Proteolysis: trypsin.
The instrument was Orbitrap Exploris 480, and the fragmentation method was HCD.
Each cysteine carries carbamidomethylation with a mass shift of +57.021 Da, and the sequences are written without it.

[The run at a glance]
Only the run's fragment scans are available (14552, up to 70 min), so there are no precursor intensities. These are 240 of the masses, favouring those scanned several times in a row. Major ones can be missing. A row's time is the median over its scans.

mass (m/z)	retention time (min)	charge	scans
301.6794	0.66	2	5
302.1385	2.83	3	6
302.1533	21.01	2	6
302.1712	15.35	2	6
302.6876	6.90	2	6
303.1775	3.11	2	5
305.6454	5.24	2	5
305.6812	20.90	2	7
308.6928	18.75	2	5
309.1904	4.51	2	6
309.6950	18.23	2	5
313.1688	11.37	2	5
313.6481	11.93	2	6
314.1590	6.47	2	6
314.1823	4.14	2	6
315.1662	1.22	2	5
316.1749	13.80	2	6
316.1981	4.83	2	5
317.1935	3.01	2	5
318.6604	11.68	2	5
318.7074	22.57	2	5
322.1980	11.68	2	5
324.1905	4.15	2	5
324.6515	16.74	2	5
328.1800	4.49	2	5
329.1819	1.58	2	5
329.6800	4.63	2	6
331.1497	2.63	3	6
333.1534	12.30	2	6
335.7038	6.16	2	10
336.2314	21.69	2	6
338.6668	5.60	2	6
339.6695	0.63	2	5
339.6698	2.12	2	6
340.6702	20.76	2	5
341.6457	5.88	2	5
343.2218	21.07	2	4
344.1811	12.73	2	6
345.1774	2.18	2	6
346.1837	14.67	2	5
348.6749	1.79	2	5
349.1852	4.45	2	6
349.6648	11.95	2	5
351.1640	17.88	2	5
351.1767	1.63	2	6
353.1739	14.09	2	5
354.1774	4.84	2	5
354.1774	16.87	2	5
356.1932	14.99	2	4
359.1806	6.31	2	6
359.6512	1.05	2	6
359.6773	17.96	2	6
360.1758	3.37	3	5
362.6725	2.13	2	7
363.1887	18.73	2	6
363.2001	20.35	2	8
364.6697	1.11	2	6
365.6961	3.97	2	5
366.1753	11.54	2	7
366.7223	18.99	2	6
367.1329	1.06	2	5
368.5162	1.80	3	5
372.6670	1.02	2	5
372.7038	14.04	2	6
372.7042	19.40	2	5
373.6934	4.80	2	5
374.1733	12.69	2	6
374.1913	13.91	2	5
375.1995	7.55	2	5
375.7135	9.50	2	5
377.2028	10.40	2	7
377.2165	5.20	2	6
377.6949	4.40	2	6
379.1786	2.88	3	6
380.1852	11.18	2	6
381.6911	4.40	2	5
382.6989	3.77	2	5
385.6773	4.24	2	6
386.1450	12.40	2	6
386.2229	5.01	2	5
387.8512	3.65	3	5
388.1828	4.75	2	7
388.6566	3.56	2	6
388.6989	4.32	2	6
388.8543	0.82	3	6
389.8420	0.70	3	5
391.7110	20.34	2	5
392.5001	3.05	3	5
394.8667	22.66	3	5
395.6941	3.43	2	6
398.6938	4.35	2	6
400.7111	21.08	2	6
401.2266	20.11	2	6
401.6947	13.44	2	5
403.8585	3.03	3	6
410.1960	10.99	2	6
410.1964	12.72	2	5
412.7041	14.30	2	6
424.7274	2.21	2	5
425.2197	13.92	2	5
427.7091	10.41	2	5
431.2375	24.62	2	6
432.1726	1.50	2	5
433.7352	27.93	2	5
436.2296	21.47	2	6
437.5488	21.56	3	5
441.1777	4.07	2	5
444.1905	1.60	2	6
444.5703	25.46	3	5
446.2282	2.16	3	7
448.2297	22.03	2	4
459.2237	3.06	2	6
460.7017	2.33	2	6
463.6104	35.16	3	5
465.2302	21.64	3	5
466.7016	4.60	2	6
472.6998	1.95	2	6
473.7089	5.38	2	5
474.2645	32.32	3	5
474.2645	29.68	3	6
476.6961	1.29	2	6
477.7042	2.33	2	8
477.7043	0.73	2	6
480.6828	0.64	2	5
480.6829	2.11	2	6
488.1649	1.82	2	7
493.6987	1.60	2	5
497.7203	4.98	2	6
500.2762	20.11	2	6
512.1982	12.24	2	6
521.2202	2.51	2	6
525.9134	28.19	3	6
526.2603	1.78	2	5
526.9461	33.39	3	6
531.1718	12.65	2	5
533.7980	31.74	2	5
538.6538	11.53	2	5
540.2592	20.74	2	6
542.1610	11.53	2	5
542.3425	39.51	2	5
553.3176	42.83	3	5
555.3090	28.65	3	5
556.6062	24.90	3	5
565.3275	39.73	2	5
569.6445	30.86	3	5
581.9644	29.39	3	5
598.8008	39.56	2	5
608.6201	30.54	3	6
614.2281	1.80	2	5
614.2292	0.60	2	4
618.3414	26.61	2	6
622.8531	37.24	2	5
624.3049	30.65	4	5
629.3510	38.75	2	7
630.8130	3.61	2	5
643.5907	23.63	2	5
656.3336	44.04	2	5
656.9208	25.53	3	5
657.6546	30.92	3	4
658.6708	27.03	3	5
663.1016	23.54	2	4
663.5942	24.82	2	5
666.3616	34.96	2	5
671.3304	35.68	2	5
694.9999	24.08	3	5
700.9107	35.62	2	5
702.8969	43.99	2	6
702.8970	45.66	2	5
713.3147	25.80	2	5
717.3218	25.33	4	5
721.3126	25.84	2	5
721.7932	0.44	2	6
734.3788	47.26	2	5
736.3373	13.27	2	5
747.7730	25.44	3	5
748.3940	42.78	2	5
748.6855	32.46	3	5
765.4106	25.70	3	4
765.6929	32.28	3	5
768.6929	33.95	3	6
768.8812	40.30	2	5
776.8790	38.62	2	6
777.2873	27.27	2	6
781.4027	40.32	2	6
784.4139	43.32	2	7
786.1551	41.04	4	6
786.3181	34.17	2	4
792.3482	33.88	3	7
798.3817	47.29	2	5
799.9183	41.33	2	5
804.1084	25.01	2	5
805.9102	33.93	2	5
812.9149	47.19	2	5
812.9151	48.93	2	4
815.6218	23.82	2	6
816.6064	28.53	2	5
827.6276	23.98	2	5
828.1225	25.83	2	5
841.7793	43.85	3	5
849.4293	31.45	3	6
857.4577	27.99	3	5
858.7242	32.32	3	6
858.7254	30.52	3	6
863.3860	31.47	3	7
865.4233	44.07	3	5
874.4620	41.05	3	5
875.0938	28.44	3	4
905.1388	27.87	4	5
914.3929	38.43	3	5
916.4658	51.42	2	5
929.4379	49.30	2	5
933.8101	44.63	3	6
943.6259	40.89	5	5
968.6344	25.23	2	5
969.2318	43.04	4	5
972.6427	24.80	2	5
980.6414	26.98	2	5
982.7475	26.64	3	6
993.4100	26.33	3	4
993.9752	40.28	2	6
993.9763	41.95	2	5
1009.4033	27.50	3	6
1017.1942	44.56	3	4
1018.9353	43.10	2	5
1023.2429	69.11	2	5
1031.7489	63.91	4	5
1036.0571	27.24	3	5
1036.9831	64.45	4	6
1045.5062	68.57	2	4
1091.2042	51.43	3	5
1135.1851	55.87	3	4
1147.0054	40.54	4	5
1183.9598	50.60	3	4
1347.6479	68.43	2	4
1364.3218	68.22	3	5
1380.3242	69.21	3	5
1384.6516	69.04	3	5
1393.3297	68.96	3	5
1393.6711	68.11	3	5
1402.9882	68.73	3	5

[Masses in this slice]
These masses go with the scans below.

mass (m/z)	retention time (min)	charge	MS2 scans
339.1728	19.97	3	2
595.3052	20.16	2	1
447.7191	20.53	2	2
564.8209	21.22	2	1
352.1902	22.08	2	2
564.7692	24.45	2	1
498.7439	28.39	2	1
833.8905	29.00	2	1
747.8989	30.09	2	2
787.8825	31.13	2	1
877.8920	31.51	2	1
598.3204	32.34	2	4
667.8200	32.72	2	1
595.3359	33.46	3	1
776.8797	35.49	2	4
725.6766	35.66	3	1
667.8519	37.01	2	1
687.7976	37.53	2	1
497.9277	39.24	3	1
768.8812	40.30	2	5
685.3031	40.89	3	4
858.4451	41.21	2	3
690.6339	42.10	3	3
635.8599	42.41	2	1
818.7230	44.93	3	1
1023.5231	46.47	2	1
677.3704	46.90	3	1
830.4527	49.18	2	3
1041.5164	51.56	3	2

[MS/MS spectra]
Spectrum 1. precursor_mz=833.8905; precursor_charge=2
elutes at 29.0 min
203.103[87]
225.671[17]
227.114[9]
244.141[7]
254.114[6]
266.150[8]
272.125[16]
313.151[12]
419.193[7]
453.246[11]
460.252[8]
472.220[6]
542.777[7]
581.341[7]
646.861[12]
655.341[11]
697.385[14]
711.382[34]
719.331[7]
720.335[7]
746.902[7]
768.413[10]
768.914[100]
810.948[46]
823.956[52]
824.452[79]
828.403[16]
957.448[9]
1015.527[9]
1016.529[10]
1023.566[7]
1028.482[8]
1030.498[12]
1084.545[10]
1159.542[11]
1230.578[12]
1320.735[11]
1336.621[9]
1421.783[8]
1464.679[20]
Ranking: {"TTSFAESCKPVQQPS": "99%"}
Annotated peaks:
655.34  y6
1030.50  y9
1159.54  y10
1230.58  y11
203.10  b2
1336.62  b12
1464.68  b13
313.15  y3-H2O
272.13  b3-H2O
419.19  b4-H2O
453.25  internal-PVQQ

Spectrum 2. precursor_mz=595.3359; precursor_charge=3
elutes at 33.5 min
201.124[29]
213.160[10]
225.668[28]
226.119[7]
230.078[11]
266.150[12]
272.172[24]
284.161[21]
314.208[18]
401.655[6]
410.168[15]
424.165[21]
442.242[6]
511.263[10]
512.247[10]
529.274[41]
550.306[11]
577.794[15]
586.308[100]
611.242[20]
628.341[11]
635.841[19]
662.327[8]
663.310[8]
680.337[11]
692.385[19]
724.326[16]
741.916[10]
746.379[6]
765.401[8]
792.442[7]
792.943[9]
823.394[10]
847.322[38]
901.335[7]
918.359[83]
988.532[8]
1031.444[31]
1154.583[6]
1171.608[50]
Ranking: {"VTTVLVPSQLQDKNNK": "90%"}
Annotated peaks:
746.38  y6
1171.61  y10
586.31  y10^2
635.84  y11^2
692.39  y12^2
741.92  y13^2
792.44  y14^2
201.12  b2
1154.58  y10-NH3
577.79  y10-NH3^2
284.16  b3-H2O
213.16  internal-VL
314.21  internal-TVL
792.94  y14^2 isotope

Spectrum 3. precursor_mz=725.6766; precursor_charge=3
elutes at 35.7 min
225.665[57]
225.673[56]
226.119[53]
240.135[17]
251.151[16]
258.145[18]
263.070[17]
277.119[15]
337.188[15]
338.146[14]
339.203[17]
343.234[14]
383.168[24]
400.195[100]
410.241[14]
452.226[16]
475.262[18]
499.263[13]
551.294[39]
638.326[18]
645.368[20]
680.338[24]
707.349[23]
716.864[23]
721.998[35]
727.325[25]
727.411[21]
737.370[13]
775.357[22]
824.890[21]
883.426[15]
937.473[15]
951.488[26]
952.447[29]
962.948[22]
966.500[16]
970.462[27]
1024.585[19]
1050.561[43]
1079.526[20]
Ranking: {"HLSNVSSTGSIDM[+15.9949]VDSPQLAT": "85%", "anything else": "15%"}
Annotated peaks:
251.15  b2
452.23  b4
551.29  b5
638.33  b6
883.43  b9
970.46  b10
707.35  b7-H2O
952.45  b10-H2O

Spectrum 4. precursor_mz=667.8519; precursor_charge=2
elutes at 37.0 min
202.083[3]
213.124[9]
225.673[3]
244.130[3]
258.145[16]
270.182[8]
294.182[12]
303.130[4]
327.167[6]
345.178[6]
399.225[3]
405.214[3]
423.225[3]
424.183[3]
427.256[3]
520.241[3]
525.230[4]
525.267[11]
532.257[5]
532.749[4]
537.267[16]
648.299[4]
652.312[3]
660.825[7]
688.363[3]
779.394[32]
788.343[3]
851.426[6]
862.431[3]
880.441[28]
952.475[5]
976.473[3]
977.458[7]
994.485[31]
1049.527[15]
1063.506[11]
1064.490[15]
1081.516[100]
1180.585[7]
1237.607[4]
Ranking: {"ATLPTYEEAIAR": "90%"}
Annotated peaks:
688.36  y6
851.43  y7
952.48  y8
1049.53  y9
525.27  y9^2

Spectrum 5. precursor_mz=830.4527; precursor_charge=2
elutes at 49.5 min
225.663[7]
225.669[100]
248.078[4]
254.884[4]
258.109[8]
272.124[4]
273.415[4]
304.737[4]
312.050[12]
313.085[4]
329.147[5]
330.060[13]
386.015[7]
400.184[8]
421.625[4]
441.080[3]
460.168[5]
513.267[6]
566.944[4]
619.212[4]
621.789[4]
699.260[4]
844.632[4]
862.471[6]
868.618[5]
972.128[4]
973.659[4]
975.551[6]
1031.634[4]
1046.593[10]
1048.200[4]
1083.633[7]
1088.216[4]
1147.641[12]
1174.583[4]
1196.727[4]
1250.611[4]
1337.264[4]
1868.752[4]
Ranking: {"GAEAALTALEM[+15.9949]INVLK": "90%"}
Annotated peaks:
862.47  y7
975.55  y8
1046.59  y9
1147.64  y10
258.11  b3
329.15  b4
400.18  b5
513.27  b6
1196.73  y11-CH4SO

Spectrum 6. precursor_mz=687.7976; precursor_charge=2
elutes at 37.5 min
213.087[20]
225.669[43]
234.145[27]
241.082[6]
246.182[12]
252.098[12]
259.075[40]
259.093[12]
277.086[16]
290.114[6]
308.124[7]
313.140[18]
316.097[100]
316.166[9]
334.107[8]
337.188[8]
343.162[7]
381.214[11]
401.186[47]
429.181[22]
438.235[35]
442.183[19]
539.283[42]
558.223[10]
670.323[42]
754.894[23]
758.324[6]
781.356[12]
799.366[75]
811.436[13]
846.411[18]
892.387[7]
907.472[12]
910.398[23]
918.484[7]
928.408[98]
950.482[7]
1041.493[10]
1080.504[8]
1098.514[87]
Ranking: {"EM[+15.9949]GLQ[+0.9840]EMTGFSK": "99%"}
Annotated peaks:
234.15  y2
381.21  y3
438.24  y4
539.28  y5
670.32  y6
799.37  y7
928.41  y8
1041.49  y9
1098.51  y10
277.09  b2
334.11  b3
781.36  y7-H2O
910.40  y8-H2O
1080.50  y10-H2O
213.09  b2-CH4SO
259.08  b2-H2O
316.10  b3-H2O
429.18  b4-H2O
558.22  b5-H2O
241.08  internal-Q[+0.9840]E-H2O
259.09  internal-Q[+0.9840]E

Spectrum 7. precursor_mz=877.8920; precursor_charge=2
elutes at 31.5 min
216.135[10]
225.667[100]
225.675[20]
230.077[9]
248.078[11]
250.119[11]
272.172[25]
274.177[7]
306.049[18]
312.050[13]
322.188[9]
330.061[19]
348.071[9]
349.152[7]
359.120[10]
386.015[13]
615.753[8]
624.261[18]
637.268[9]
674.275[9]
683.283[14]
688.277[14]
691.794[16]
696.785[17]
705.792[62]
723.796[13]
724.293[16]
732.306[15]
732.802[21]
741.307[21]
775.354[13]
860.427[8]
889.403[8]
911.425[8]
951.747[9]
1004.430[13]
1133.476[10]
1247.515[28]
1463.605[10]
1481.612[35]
Ranking: unassigned

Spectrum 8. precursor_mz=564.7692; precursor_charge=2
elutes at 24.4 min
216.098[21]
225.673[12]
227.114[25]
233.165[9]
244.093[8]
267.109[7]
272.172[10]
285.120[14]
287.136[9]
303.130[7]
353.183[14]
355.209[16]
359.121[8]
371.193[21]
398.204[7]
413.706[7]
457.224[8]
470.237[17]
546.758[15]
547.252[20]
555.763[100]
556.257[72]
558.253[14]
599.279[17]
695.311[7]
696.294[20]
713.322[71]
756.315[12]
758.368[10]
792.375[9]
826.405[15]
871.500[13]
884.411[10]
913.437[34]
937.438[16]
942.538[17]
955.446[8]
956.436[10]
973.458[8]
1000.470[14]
Ranking: {"QSSINEDKAH": "99%"}
Annotated peaks:
227.11  y2
355.21  y3
470.24  y4
599.28  y5
713.32  y6
826.41  y7
413.71  y7^2
913.44  y8
457.22  y8^2
1000.47  y9
216.10  b2
303.13  b3
973.46  b9
695.31  y6-H2O
696.29  y6-NH3
285.12  b3-H2O
398.20  b4-H2O
756.32  b7-H2O
884.41  b8-H2O
955.45  b9-H2O
956.44  b9-NH3
555.76  precursor-H2O^2
556.26  precursor-NH3^2
244.09  internal-NE
359.12  internal-NED

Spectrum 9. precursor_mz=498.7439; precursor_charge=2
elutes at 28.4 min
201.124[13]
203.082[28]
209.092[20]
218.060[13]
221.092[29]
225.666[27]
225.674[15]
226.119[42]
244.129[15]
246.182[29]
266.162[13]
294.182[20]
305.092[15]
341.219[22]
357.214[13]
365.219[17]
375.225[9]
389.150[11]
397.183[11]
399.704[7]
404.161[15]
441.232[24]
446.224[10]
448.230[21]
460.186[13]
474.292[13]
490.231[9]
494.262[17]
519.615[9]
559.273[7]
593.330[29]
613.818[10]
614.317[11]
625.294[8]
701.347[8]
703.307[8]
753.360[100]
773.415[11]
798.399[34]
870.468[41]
Ranking: {"DKCVEAFK": "99%"}
Annotated peaks:
294.18  y2
365.22  y3
494.26  y4
593.33  y5
753.36  y6
441.23  y7^2
244.13  b2
404.16  b3
703.31  b6
226.12  b2-H2O
490.23  precursor-NH3^2
389.15  internal-CVE
460.19  internal-CVEA

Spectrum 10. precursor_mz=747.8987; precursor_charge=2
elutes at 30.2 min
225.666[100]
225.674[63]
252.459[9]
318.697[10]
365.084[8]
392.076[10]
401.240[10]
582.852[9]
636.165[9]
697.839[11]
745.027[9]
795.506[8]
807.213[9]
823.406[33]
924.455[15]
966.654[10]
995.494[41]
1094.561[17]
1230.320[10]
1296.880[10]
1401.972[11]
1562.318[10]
Ranking: {"VTTVVATPGQGPDRP": "90%"}
Annotated peaks:
823.41  y8
924.46  y9
995.49  y10
1094.56  y11
401.24  b4

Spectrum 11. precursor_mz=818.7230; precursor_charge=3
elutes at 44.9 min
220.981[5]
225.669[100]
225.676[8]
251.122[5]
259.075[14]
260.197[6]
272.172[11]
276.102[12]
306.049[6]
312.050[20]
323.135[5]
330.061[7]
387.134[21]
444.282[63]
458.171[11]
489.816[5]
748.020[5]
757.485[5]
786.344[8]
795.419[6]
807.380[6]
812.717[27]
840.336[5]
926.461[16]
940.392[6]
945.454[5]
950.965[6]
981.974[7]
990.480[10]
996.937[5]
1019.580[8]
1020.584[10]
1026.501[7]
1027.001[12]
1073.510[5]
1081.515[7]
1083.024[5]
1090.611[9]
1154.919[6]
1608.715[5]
Ranking: {"QM[+15.9949]QAECTFTNHAFDSLIPSLK": "90%"}
Annotated peaks:
260.20  y2
444.28  y4
757.49  y7
1019.58  y9
1090.61  y10
795.42  y14^2
990.48  y17^2
276.10  b2
981.97  y17-NH3^2
1081.52  y19-NH3^2
259.08  b2-NH3
387.13  b3-NH3
458.17  b4-NH3
840.34  b14-H2O^2
940.39  b16-H2O^2
996.94  b17-H2O^2
812.72  precursor-H2O^3
1020.58  y9 isotope

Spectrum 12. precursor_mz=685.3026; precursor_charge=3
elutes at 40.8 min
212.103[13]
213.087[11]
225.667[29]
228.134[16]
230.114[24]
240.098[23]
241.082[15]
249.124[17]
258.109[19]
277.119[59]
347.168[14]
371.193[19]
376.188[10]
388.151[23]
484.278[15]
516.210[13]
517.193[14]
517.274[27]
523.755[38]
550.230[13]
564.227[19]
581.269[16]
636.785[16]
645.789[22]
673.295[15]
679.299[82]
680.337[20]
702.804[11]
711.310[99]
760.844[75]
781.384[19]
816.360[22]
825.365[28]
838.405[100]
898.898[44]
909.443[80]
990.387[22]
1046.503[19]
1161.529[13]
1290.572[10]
Ranking: {"QEFEVMEDHAGTYGLGDR": "99%"}
Annotated peaks:
347.17  y3
517.27  y5
680.34  y6
781.38  y7
838.41  y8
909.44  y9
1046.50  y10
523.76  y10^2
1161.53  y11
581.27  y11^2
1290.57  y12
645.79  y12^2
711.31  y13^2
760.84  y14^2
825.37  y15^2
898.90  y16^2
258.11  b2
636.79  y12-H2O^2
816.36  y15-H2O^2
240.10  b2-H2O
241.08  b2-NH3
388.15  b3-NH3
516.21  b4-H2O
517.19  b4-NH3
990.39  b8-H2O
564.23  b9-H2O^2
230.11  a2
679.30  precursor-H2O^3
228.13  internal-GLG
249.12  internal-EF-CO
277.12  internal-EF
376.19  internal-FEV

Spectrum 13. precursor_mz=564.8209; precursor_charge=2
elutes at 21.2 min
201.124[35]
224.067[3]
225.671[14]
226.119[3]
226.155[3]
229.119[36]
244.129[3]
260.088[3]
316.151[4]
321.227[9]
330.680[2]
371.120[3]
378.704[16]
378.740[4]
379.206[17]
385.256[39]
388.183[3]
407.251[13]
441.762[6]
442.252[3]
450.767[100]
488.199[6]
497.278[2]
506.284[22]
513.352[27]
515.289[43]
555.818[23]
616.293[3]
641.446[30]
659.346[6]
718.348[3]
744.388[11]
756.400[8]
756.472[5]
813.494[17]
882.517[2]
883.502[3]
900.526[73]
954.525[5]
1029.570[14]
Ranking: {"VESGDKKPLR": "99%"}
Annotated peaks:
385.26  y3
513.35  y4
641.45  y5
321.23  y5^2
756.47  y6
378.74  y6^2
813.49  y7
407.25  y7^2
900.53  y8
450.77  y8^2
1029.57  y9
515.29  y9^2
229.12  b2
316.15  b3
488.20  b5
616.29  b6
744.39  b7
954.53  b9
882.52  y8-H2O
883.50  y8-NH3
441.76  y8-H2O^2
442.25  y8-NH3^2
506.28  y9-H2O^2
201.12  a2
555.82  precursor-H2O^2
226.16  internal-KP
244.13  internal-DK
260.09  internal-SGD
388.18  internal-SGDK

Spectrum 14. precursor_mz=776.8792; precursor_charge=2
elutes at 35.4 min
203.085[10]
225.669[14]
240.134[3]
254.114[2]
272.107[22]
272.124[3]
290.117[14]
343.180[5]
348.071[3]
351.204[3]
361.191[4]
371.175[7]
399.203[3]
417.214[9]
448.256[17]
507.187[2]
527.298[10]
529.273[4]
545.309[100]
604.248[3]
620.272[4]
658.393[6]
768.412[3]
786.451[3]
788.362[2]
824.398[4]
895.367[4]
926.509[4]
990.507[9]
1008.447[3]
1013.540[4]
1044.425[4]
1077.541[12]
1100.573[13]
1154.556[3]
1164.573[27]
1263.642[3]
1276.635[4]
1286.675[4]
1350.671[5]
Ranking: {"MASVSSGM[+15.9949]QLPPGFK": "99%"}
Annotated peaks:
351.20  y3
448.26  y4
545.31  y5
658.39  y6
786.45  y7
990.51  y9
1077.54  y10
1164.57  y11
1263.64  y12
1350.67  y13
203.09  b2
290.12  b3
620.27  b7
895.37  b9
1008.45  b10
926.51  y9-CH4SO
1013.54  y10-CH4SO
1100.57  y11-CH4SO
1286.68  y13-CH4SO
272.11  b3-H2O
371.18  b4-H2O
399.20  internal-PPGF

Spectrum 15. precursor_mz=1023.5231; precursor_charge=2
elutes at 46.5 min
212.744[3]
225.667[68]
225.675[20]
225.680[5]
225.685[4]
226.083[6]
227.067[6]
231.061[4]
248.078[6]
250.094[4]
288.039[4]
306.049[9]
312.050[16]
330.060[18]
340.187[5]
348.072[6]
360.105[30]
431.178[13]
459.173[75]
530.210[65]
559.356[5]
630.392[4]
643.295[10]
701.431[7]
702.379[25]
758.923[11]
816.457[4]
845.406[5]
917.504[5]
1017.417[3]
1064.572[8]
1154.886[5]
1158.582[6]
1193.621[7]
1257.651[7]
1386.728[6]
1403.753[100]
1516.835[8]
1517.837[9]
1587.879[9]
Ranking: {"[+42.0106]-SDDVALPLEFTDAAANKVK": "99%"}
Annotated peaks:
559.36  y5
630.39  y6
701.43  y7
816.46  y8
917.50  y9
1064.57  y10
1193.62  y11
1403.75  y13
702.38  y13^2
1516.84  y14
758.92  y14^2
1587.88  y15
360.11  b3
459.17  b4
530.21  b5
643.30  b6
1386.73  y13-NH3
227.07  b2-H2O
431.18  a4
231.06  internal-DD
340.19  internal-PLE
1517.84  y14 isotope

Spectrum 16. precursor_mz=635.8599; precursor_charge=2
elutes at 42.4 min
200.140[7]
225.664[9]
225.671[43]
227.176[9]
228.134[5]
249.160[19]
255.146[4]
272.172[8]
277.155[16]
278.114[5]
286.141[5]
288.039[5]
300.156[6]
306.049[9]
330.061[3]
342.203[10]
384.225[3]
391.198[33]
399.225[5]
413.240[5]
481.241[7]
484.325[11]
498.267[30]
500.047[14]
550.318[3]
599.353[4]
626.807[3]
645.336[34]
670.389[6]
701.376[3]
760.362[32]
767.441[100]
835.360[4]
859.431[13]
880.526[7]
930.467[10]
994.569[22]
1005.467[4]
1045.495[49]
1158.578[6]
Ranking: {"LYNLPADVLPR": "99%"}
Annotated peaks:
272.17  y2
484.33  y4
599.35  y5
670.39  y6
767.44  y7
384.23  y7^2
880.53  y8
994.57  y9
277.16  b2
391.20  b3
255.15  y2-NH3
249.16  a2
200.14  internal-NL-CO
228.13  internal-NL
278.11  internal-YN
286.14  internal-ADV
399.23  internal-ADVL
Looks chimeric with: ILDAVDFPPER (2+), giving b2 227.18, b3 342.20, b4 413.24, y4 498.27, y5 645.34, y6 760.36, y7 859.43, y8 930.47, y9 1045.50, y10 1158.58

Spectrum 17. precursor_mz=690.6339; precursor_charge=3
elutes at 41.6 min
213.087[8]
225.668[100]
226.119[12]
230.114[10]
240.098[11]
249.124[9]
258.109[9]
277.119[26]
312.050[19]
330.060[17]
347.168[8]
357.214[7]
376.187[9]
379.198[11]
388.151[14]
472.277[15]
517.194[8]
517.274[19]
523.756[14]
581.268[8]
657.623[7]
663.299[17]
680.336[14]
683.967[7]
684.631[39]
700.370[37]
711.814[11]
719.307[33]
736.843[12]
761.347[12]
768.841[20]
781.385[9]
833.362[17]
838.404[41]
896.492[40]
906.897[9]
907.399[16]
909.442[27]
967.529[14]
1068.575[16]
Relative to scan 12, the neutral mass is about 15.99 Da heavier. Recurring here: scan 12's y3, y5, y6, y7, y8, y9, y10^2 and y11^2. Shifted by that mass, divided by the ion's charge: scan 12's y13^2 to 719.31, y14^2 to 768.84, y15^2 to 833.36, y16^2 to 906.90.
Ranking: {"QEFEVM[+15.9949]EDHAGTYGLGDR": "99%"}
Annotated peaks:
347.17  y3
517.27  y5
680.34  y6
781.39  y7
838.40  y8
909.44  y9
523.76  y10^2
581.27  y11^2
719.31  y13^2
768.84  y14^2
833.36  y15^2
906.90  y16^2
258.11  b2
736.84  y14-CH4SO^2
240.10  b2-H2O
388.15  b3-NH3
517.19  b4-NH3
230.11  a2
684.63  precursor-H2O^3
249.12  internal-EF-CO
277.12  internal-EF
376.19  internal-FEV
907.40  y16^2 isotope

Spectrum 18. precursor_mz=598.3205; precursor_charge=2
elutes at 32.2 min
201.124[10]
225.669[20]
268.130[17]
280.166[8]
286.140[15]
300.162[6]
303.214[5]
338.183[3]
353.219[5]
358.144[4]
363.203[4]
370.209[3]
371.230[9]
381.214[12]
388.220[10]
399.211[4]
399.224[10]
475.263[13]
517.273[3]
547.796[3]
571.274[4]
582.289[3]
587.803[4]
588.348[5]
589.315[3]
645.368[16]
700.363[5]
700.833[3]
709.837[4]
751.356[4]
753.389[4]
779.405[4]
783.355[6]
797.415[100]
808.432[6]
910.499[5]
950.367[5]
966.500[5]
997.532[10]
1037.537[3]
Ranking: {"TPSLPTPPTRE": "99%"}
Annotated peaks:
300.16  y5^2
700.36  y6
797.42  y7
399.21  y7^2
910.50  y8
997.53  y9
547.80  y10^2
286.14  b3
399.22  b4
582.29  y5-NH3
779.41  y7-H2O
268.13  b3-H2O
381.21  b4-H2O
371.23  a4
589.32  precursor-H2O^2
201.12  internal-SL

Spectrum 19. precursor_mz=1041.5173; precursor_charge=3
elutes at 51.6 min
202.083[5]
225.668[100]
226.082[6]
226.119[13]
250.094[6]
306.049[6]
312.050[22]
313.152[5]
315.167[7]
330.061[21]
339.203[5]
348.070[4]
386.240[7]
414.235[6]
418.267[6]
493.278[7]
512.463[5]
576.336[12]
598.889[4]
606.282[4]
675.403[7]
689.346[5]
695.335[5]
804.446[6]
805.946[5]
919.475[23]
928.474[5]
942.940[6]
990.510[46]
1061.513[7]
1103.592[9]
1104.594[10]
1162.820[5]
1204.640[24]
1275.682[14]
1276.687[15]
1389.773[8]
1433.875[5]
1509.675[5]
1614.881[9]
Ranking: {"LSNVSSTGSIDM[+15.9949]VDSPQLATLADEVSASLAK": "90%"}
Annotated peaks:
418.27  y4
576.34  y6
675.40  y7
804.45  y8
919.48  y9
990.51  y10
1103.59  y11
1204.64  y12
1275.68  y13
315.17  b3
414.24  b4
689.35  b7
1061.51  b11
1509.68  b15
928.47  b10-H2O
386.24  a4
313.15  internal-SPQ
339.20  internal-PQL
1104.59  y11 isotope
1276.69  y13 isotope

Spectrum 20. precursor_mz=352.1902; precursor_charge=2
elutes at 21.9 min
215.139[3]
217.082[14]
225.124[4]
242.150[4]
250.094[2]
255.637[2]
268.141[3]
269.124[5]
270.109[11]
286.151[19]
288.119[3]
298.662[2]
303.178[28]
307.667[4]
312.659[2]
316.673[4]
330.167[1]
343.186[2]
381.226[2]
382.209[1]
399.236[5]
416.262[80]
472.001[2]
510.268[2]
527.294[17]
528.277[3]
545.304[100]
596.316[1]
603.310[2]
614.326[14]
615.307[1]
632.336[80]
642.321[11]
Ranking: {"ASELGAR": "50%", "ASEIGAR": "50%"}
Annotated peaks for the leading candidate:
303.18  y3
416.26  y4
545.30  y5
632.34  y6
316.67  y6^2
288.12  b3
286.15  y3-NH3
399.24  y4-NH3
527.29  y5-H2O
528.28  y5-NH3
614.33  y6-H2O
615.31  y6-NH3
307.67  y6-H2O^2
270.11  b3-H2O
343.19  precursor-H2O^2
217.08  internal-SE
242.15  internal-LGA
330.17  internal-SEL

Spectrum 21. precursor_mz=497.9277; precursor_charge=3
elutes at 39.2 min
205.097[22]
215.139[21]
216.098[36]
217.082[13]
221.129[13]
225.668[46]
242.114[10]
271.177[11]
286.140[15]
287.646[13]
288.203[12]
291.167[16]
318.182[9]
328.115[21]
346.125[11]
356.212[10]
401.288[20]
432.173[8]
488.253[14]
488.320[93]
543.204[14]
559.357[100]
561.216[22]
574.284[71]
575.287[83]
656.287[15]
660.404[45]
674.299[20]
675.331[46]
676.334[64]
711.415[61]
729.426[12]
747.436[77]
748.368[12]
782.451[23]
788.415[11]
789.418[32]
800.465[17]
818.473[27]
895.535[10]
Ranking: {"SQN[+0.9840]TELASTASLLR": "85%", "SQ[+0.9840]NTELASTASLLR": "10%"}
Annotated peaks for the leading candidate:
288.20  y2
401.29  y3
488.32  y4
559.36  y5
660.40  y6
747.44  y7
818.47  y8
216.10  b2
432.17  b4
561.22  b5
674.30  b6
271.18  y2-NH3
729.43  y7-H2O
800.47  y8-H2O
543.20  b5-H2O
656.29  b6-H2O
217.08  internal-N[+0.9840]T
328.12  internal-N[+0.9840]TE-H2O
346.13  internal-N[+0.9840]TE

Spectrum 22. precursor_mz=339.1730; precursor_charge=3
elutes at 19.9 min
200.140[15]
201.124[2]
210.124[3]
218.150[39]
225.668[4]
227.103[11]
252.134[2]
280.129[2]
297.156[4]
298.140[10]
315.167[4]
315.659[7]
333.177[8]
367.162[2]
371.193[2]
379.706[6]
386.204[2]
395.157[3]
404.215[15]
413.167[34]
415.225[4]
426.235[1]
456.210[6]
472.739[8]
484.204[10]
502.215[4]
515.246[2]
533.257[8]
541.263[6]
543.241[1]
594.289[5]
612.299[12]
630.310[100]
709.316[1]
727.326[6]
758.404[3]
Ranking: {"ADAKPEADAK": "99%"}
Annotated peaks:
218.15  y2
333.18  y3
404.22  y4
533.26  y5
630.31  y6
315.66  y6^2
758.40  y7
379.71  y7^2
415.23  y8^2
472.74  y9^2
386.20  b4
612.30  b6
200.14  y2-H2O
201.12  y2-NH3
315.17  y3-H2O
515.25  y5-H2O
371.19  y7-NH3^2
594.29  b6-H2O
298.14  b6-NH3^2
227.10  internal-PE
413.17  internal-PEAD
426.24  internal-AKPE
484.20  internal-PEADA

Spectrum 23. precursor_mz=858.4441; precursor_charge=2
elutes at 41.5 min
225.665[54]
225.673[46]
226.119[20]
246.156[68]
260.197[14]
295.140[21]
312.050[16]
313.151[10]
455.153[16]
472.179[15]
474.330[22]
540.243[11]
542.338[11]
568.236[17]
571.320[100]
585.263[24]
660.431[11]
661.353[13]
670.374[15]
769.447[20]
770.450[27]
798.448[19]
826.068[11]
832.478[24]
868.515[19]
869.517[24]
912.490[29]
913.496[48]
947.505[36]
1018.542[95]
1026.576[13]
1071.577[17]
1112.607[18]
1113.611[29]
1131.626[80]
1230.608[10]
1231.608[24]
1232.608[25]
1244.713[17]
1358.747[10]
Ranking: {"DANGNLLADGDSVTIIK": "99%"}
Annotated peaks:
260.20  y2
474.33  y4
660.43  y6
832.48  y8
947.51  y9
1018.54  y10
1131.63  y11
1244.71  y12
1358.75  y13
472.18  b5
585.26  b6
1113.61  y11-H2O
455.15  b5-NH3
568.24  b6-NH3

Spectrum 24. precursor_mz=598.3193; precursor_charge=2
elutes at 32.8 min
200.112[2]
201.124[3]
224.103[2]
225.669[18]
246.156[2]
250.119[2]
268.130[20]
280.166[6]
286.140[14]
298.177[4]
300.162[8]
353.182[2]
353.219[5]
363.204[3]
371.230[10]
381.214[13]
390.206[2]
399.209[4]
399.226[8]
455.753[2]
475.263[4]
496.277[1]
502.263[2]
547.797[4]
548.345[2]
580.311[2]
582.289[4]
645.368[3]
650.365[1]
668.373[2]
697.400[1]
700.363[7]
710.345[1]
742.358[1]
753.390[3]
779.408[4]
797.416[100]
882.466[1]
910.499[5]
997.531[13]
The same precursor as scan 18. The peaks in common include scan 18's b4, y5^2, y6, y7, y7^2, y8, y9 and y10^2.
Ranking: {"TPSLPTPPTRE": "99%"}
Annotated peaks:
502.26  y4
300.16  y5^2
700.36  y6
797.42  y7
399.21  y7^2
910.50  y8
455.75  y8^2
997.53  y9
547.80  y10^2
286.14  b3
399.23  b4
496.28  b5
582.29  y5-NH3
779.41  y7-H2O
390.21  y7-H2O^2
268.13  b3-H2O
381.21  b4-H2O
371.23  a4
201.12  internal-SL
280.17  internal-PSL-H2O
298.18  internal-PSL
650.37  internal-PTPPTR

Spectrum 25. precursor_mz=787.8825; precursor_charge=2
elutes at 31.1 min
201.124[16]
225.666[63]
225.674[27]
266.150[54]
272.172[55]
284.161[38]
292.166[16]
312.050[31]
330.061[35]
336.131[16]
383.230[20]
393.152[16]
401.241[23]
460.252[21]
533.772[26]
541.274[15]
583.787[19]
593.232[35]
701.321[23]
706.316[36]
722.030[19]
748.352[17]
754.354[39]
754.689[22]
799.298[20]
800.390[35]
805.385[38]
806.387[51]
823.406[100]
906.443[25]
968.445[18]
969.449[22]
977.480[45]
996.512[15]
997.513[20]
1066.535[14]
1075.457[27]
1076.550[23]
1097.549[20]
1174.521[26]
Compared with scan 10, this peptide measures about 79.97 Da heavier. The peaks in common include scan 10's b4 and y8. Shifted by that mass: scan 10's y10 to 1075.46, y11 to 1174.52.
Ranking: {"VTTVVAT[+79.9663]PGQGPDRP": "99%"}
Annotated peaks:
272.17  y2
541.27  y5
823.41  y8
1075.46  y10
1174.52  y11
201.12  b2
401.24  b4
906.44  b9
806.39  y8-NH3
977.48  y10-H3PO4
1076.55  y11-H3PO4
284.16  b3-H2O
383.23  b4-H2O

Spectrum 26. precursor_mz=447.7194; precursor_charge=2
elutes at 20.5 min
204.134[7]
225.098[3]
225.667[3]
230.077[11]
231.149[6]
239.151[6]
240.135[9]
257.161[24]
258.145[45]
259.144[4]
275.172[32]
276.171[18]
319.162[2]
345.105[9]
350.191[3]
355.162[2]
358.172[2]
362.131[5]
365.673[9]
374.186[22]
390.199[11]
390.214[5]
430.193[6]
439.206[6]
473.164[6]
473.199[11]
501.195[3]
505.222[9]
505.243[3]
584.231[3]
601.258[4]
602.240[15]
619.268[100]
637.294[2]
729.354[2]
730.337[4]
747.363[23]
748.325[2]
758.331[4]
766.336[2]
Ranking: {"FKNDDQK": "99%"}
Annotated peaks:
275.17  y2
390.20  y3
505.22  y4
619.27  y5
747.36  y6
374.19  y6^2
276.17  b2
390.21  b3
505.24  b4
748.33  b6
257.16  y2-H2O
258.15  y2-NH3
601.26  y5-H2O
602.24  y5-NH3
729.35  y6-H2O
730.34  y6-NH3
365.67  y6-NH3^2
259.14  b2-NH3
439.21  precursor-NH3^2
230.08  internal-ND
345.11  internal-NDD
358.17  internal-KND
473.16  internal-NDDQ
473.20  internal-KNDD

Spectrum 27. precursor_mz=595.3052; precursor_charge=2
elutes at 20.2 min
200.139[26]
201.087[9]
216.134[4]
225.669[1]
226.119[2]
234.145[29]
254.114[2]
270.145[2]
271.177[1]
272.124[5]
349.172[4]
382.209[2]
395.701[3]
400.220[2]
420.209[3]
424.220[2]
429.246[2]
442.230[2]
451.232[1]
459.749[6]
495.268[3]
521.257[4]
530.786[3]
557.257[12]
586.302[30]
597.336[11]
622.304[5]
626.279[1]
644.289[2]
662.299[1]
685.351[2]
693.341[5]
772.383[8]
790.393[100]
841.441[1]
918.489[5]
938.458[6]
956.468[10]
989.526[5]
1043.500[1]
Ranking: {"EAAKPATTADSK": "99%"}
Annotated peaks:
234.15  y2
349.17  y3
420.21  y4
521.26  y5
622.30  y6
693.34  y7
790.39  y8
395.70  y8^2
918.49  y9
459.75  y9^2
989.53  y10
495.27  y10^2
530.79  y11^2
201.09  b2
272.12  b3
400.22  b4
841.44  b9
956.47  b10
1043.50  b11
216.13  y2-H2O
772.38  y8-H2O
451.23  y9-NH3^2
254.11  b3-H2O
382.21  b4-H2O
938.46  b10-H2O
586.30  precursor-H2O^2
200.14  internal-AK
270.15  internal-PAT
271.18  internal-AAK
442.23  internal-PATTA
557.26  internal-PATTAD

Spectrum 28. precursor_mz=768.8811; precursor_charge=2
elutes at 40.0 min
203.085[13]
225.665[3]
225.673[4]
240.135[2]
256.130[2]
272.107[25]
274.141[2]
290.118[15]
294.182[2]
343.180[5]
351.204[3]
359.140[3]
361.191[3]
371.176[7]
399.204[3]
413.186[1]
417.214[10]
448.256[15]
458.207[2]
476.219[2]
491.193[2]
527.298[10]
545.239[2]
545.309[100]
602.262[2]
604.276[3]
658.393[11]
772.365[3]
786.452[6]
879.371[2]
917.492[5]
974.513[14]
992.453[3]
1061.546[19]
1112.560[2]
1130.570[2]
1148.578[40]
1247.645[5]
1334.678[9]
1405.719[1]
Against scan 14, the neutral mass is about 16.00 Da lighter. Recurring here: scan 14's b2, b3, y3, y4, y5, y6 and y7. Moved by the same mass: that scan's b9 to 879.37, b10 to 992.45, y9 to 974.51, y10 to 1061.55, y11 to 1148.58.
Ranking: {"MASVSSGMQLPPGFK": "99%"}
Annotated peaks:
294.18  y2
351.20  y3
448.26  y4
545.31  y5
658.39  y6
786.45  y7
917.49  y8
974.51  y9
1061.55  y10
1148.58  y11
1247.65  y12
1334.68  y13
1405.72  y14
203.09  b2
290.12  b3
476.22  b5
879.37  b9
992.45  b10
1130.57  y11-H2O
272.11  b3-H2O
371.18  b4-H2O
458.21  b5-H2O
545.24  b6-H2O
602.26  b7-H2O
256.13  internal-SVS-H2O
274.14  internal-SVS
399.20  internal-PPGF

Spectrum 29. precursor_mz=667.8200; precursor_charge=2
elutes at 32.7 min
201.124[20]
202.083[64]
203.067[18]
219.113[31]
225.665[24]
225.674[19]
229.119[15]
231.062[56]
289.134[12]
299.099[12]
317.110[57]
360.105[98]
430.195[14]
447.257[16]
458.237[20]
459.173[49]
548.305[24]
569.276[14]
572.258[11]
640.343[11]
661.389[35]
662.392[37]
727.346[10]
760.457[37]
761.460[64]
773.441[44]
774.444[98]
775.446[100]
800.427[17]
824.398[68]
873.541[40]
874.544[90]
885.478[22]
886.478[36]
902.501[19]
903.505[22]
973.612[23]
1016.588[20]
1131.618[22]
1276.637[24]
Ranking: {"GQDSFTIQPGER": "60%", "anything else": "40%"}
Annotated peaks:
458.24  y4
800.43  y7
569.28  y5-NH3

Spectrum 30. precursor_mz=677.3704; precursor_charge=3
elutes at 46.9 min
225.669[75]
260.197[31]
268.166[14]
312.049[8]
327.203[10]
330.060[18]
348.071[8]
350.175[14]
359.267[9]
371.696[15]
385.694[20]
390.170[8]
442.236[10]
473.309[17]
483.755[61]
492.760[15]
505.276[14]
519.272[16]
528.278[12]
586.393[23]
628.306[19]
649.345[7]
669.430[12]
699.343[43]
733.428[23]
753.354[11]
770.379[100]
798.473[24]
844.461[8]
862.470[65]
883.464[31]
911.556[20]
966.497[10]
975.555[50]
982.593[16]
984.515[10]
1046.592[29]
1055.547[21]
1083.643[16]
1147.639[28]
Compared with scan 5, the neutral mass is about 370.20 Da heavier. Recurring here: scan 5's y7, y8, y9 and y10. Moved by the same mass: that scan's b3 to 628.31 (b7 here), b4 to 699.34 (b8 here), b5 to 770.38 (b9 here), b6 to 883.46 (b10 here).
Ranking: {"AGNKGAEAALTALEM[+15.9949]INVLK": "99%"}
Annotated peaks:
260.20  y2
359.27  y3
473.31  y4
586.39  y5
733.43  y6
862.47  y7
975.56  y8
1046.59  y9
1147.64  y10
628.31  b7
699.34  b8
350.18  b8^2
770.38  b9
385.69  b9^2
883.46  b10
442.24  b10^2
984.52  b11
492.76  b11^2
1055.55  b12
528.28  b12^2
649.35  b14^2
669.43  y6-CH4SO
798.47  y7-CH4SO
844.46  y7-H2O
911.56  y8-CH4SO
982.59  y9-CH4SO
1083.64  y10-CH4SO
753.35  b9-NH3
966.50  b11-H2O
483.76  b11-H2O^2
519.27  b12-H2O^2
327.20  internal-INV
390.17  internal-LEM[+15.9949]

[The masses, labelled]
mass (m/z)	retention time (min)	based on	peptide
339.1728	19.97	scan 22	ADAKPEADAK
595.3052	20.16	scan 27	EAAKPATTADSK
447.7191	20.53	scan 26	FKNDDQK
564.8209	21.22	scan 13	VESGDKKPLR
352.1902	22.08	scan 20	ASELGAR (I or L uncertain)
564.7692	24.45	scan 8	QSSINEDKAH
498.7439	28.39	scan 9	DKCVEAFK
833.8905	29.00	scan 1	TTSFAESCKPVQQPS
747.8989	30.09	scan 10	VTTVVATPGQGPDRP
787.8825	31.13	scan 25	VTTVVAT[+79.9663]PGQGPDRP
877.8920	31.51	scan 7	unassigned
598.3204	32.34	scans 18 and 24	TPSLPTPPTRE
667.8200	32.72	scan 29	GQDSFTIQPGER (uncertain)
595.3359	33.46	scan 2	VTTVLVPSQLQDKNNK
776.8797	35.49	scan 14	MASVSSGM[+15.9949]QLPPGFK
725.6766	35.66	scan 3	HLSNVSSTGSIDM[+15.9949]VDSPQLAT
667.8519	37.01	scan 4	ATLPTYEEAIAR
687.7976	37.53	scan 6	EM[+15.9949]GLQ[+0.9840]EMTGFSK
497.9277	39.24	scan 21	SQN[+0.9840]TELASTASLLR (site uncertain)
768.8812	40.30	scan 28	MASVSSGMQLPPGFK
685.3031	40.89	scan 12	QEFEVMEDHAGTYGLGDR
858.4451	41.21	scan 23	DANGNLLADGDSVTIIK
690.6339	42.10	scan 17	QEFEVM[+15.9949]EDHAGTYGLGDR
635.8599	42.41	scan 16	LYNLPADVLPR
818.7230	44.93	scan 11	QM[+15.9949]QAECTFTNHAFDSLIPSLK
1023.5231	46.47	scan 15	[+42.0106]-SDDVALPLEFTDAAANKVK
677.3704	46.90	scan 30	AGNKGAEAALTALEM[+15.9949]INVLK
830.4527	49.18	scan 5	GAEAALTALEM[+15.9949]INVLK
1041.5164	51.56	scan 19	LSNVSSTGSIDM[+15.9949]VDSPQLATLADEVSASLAK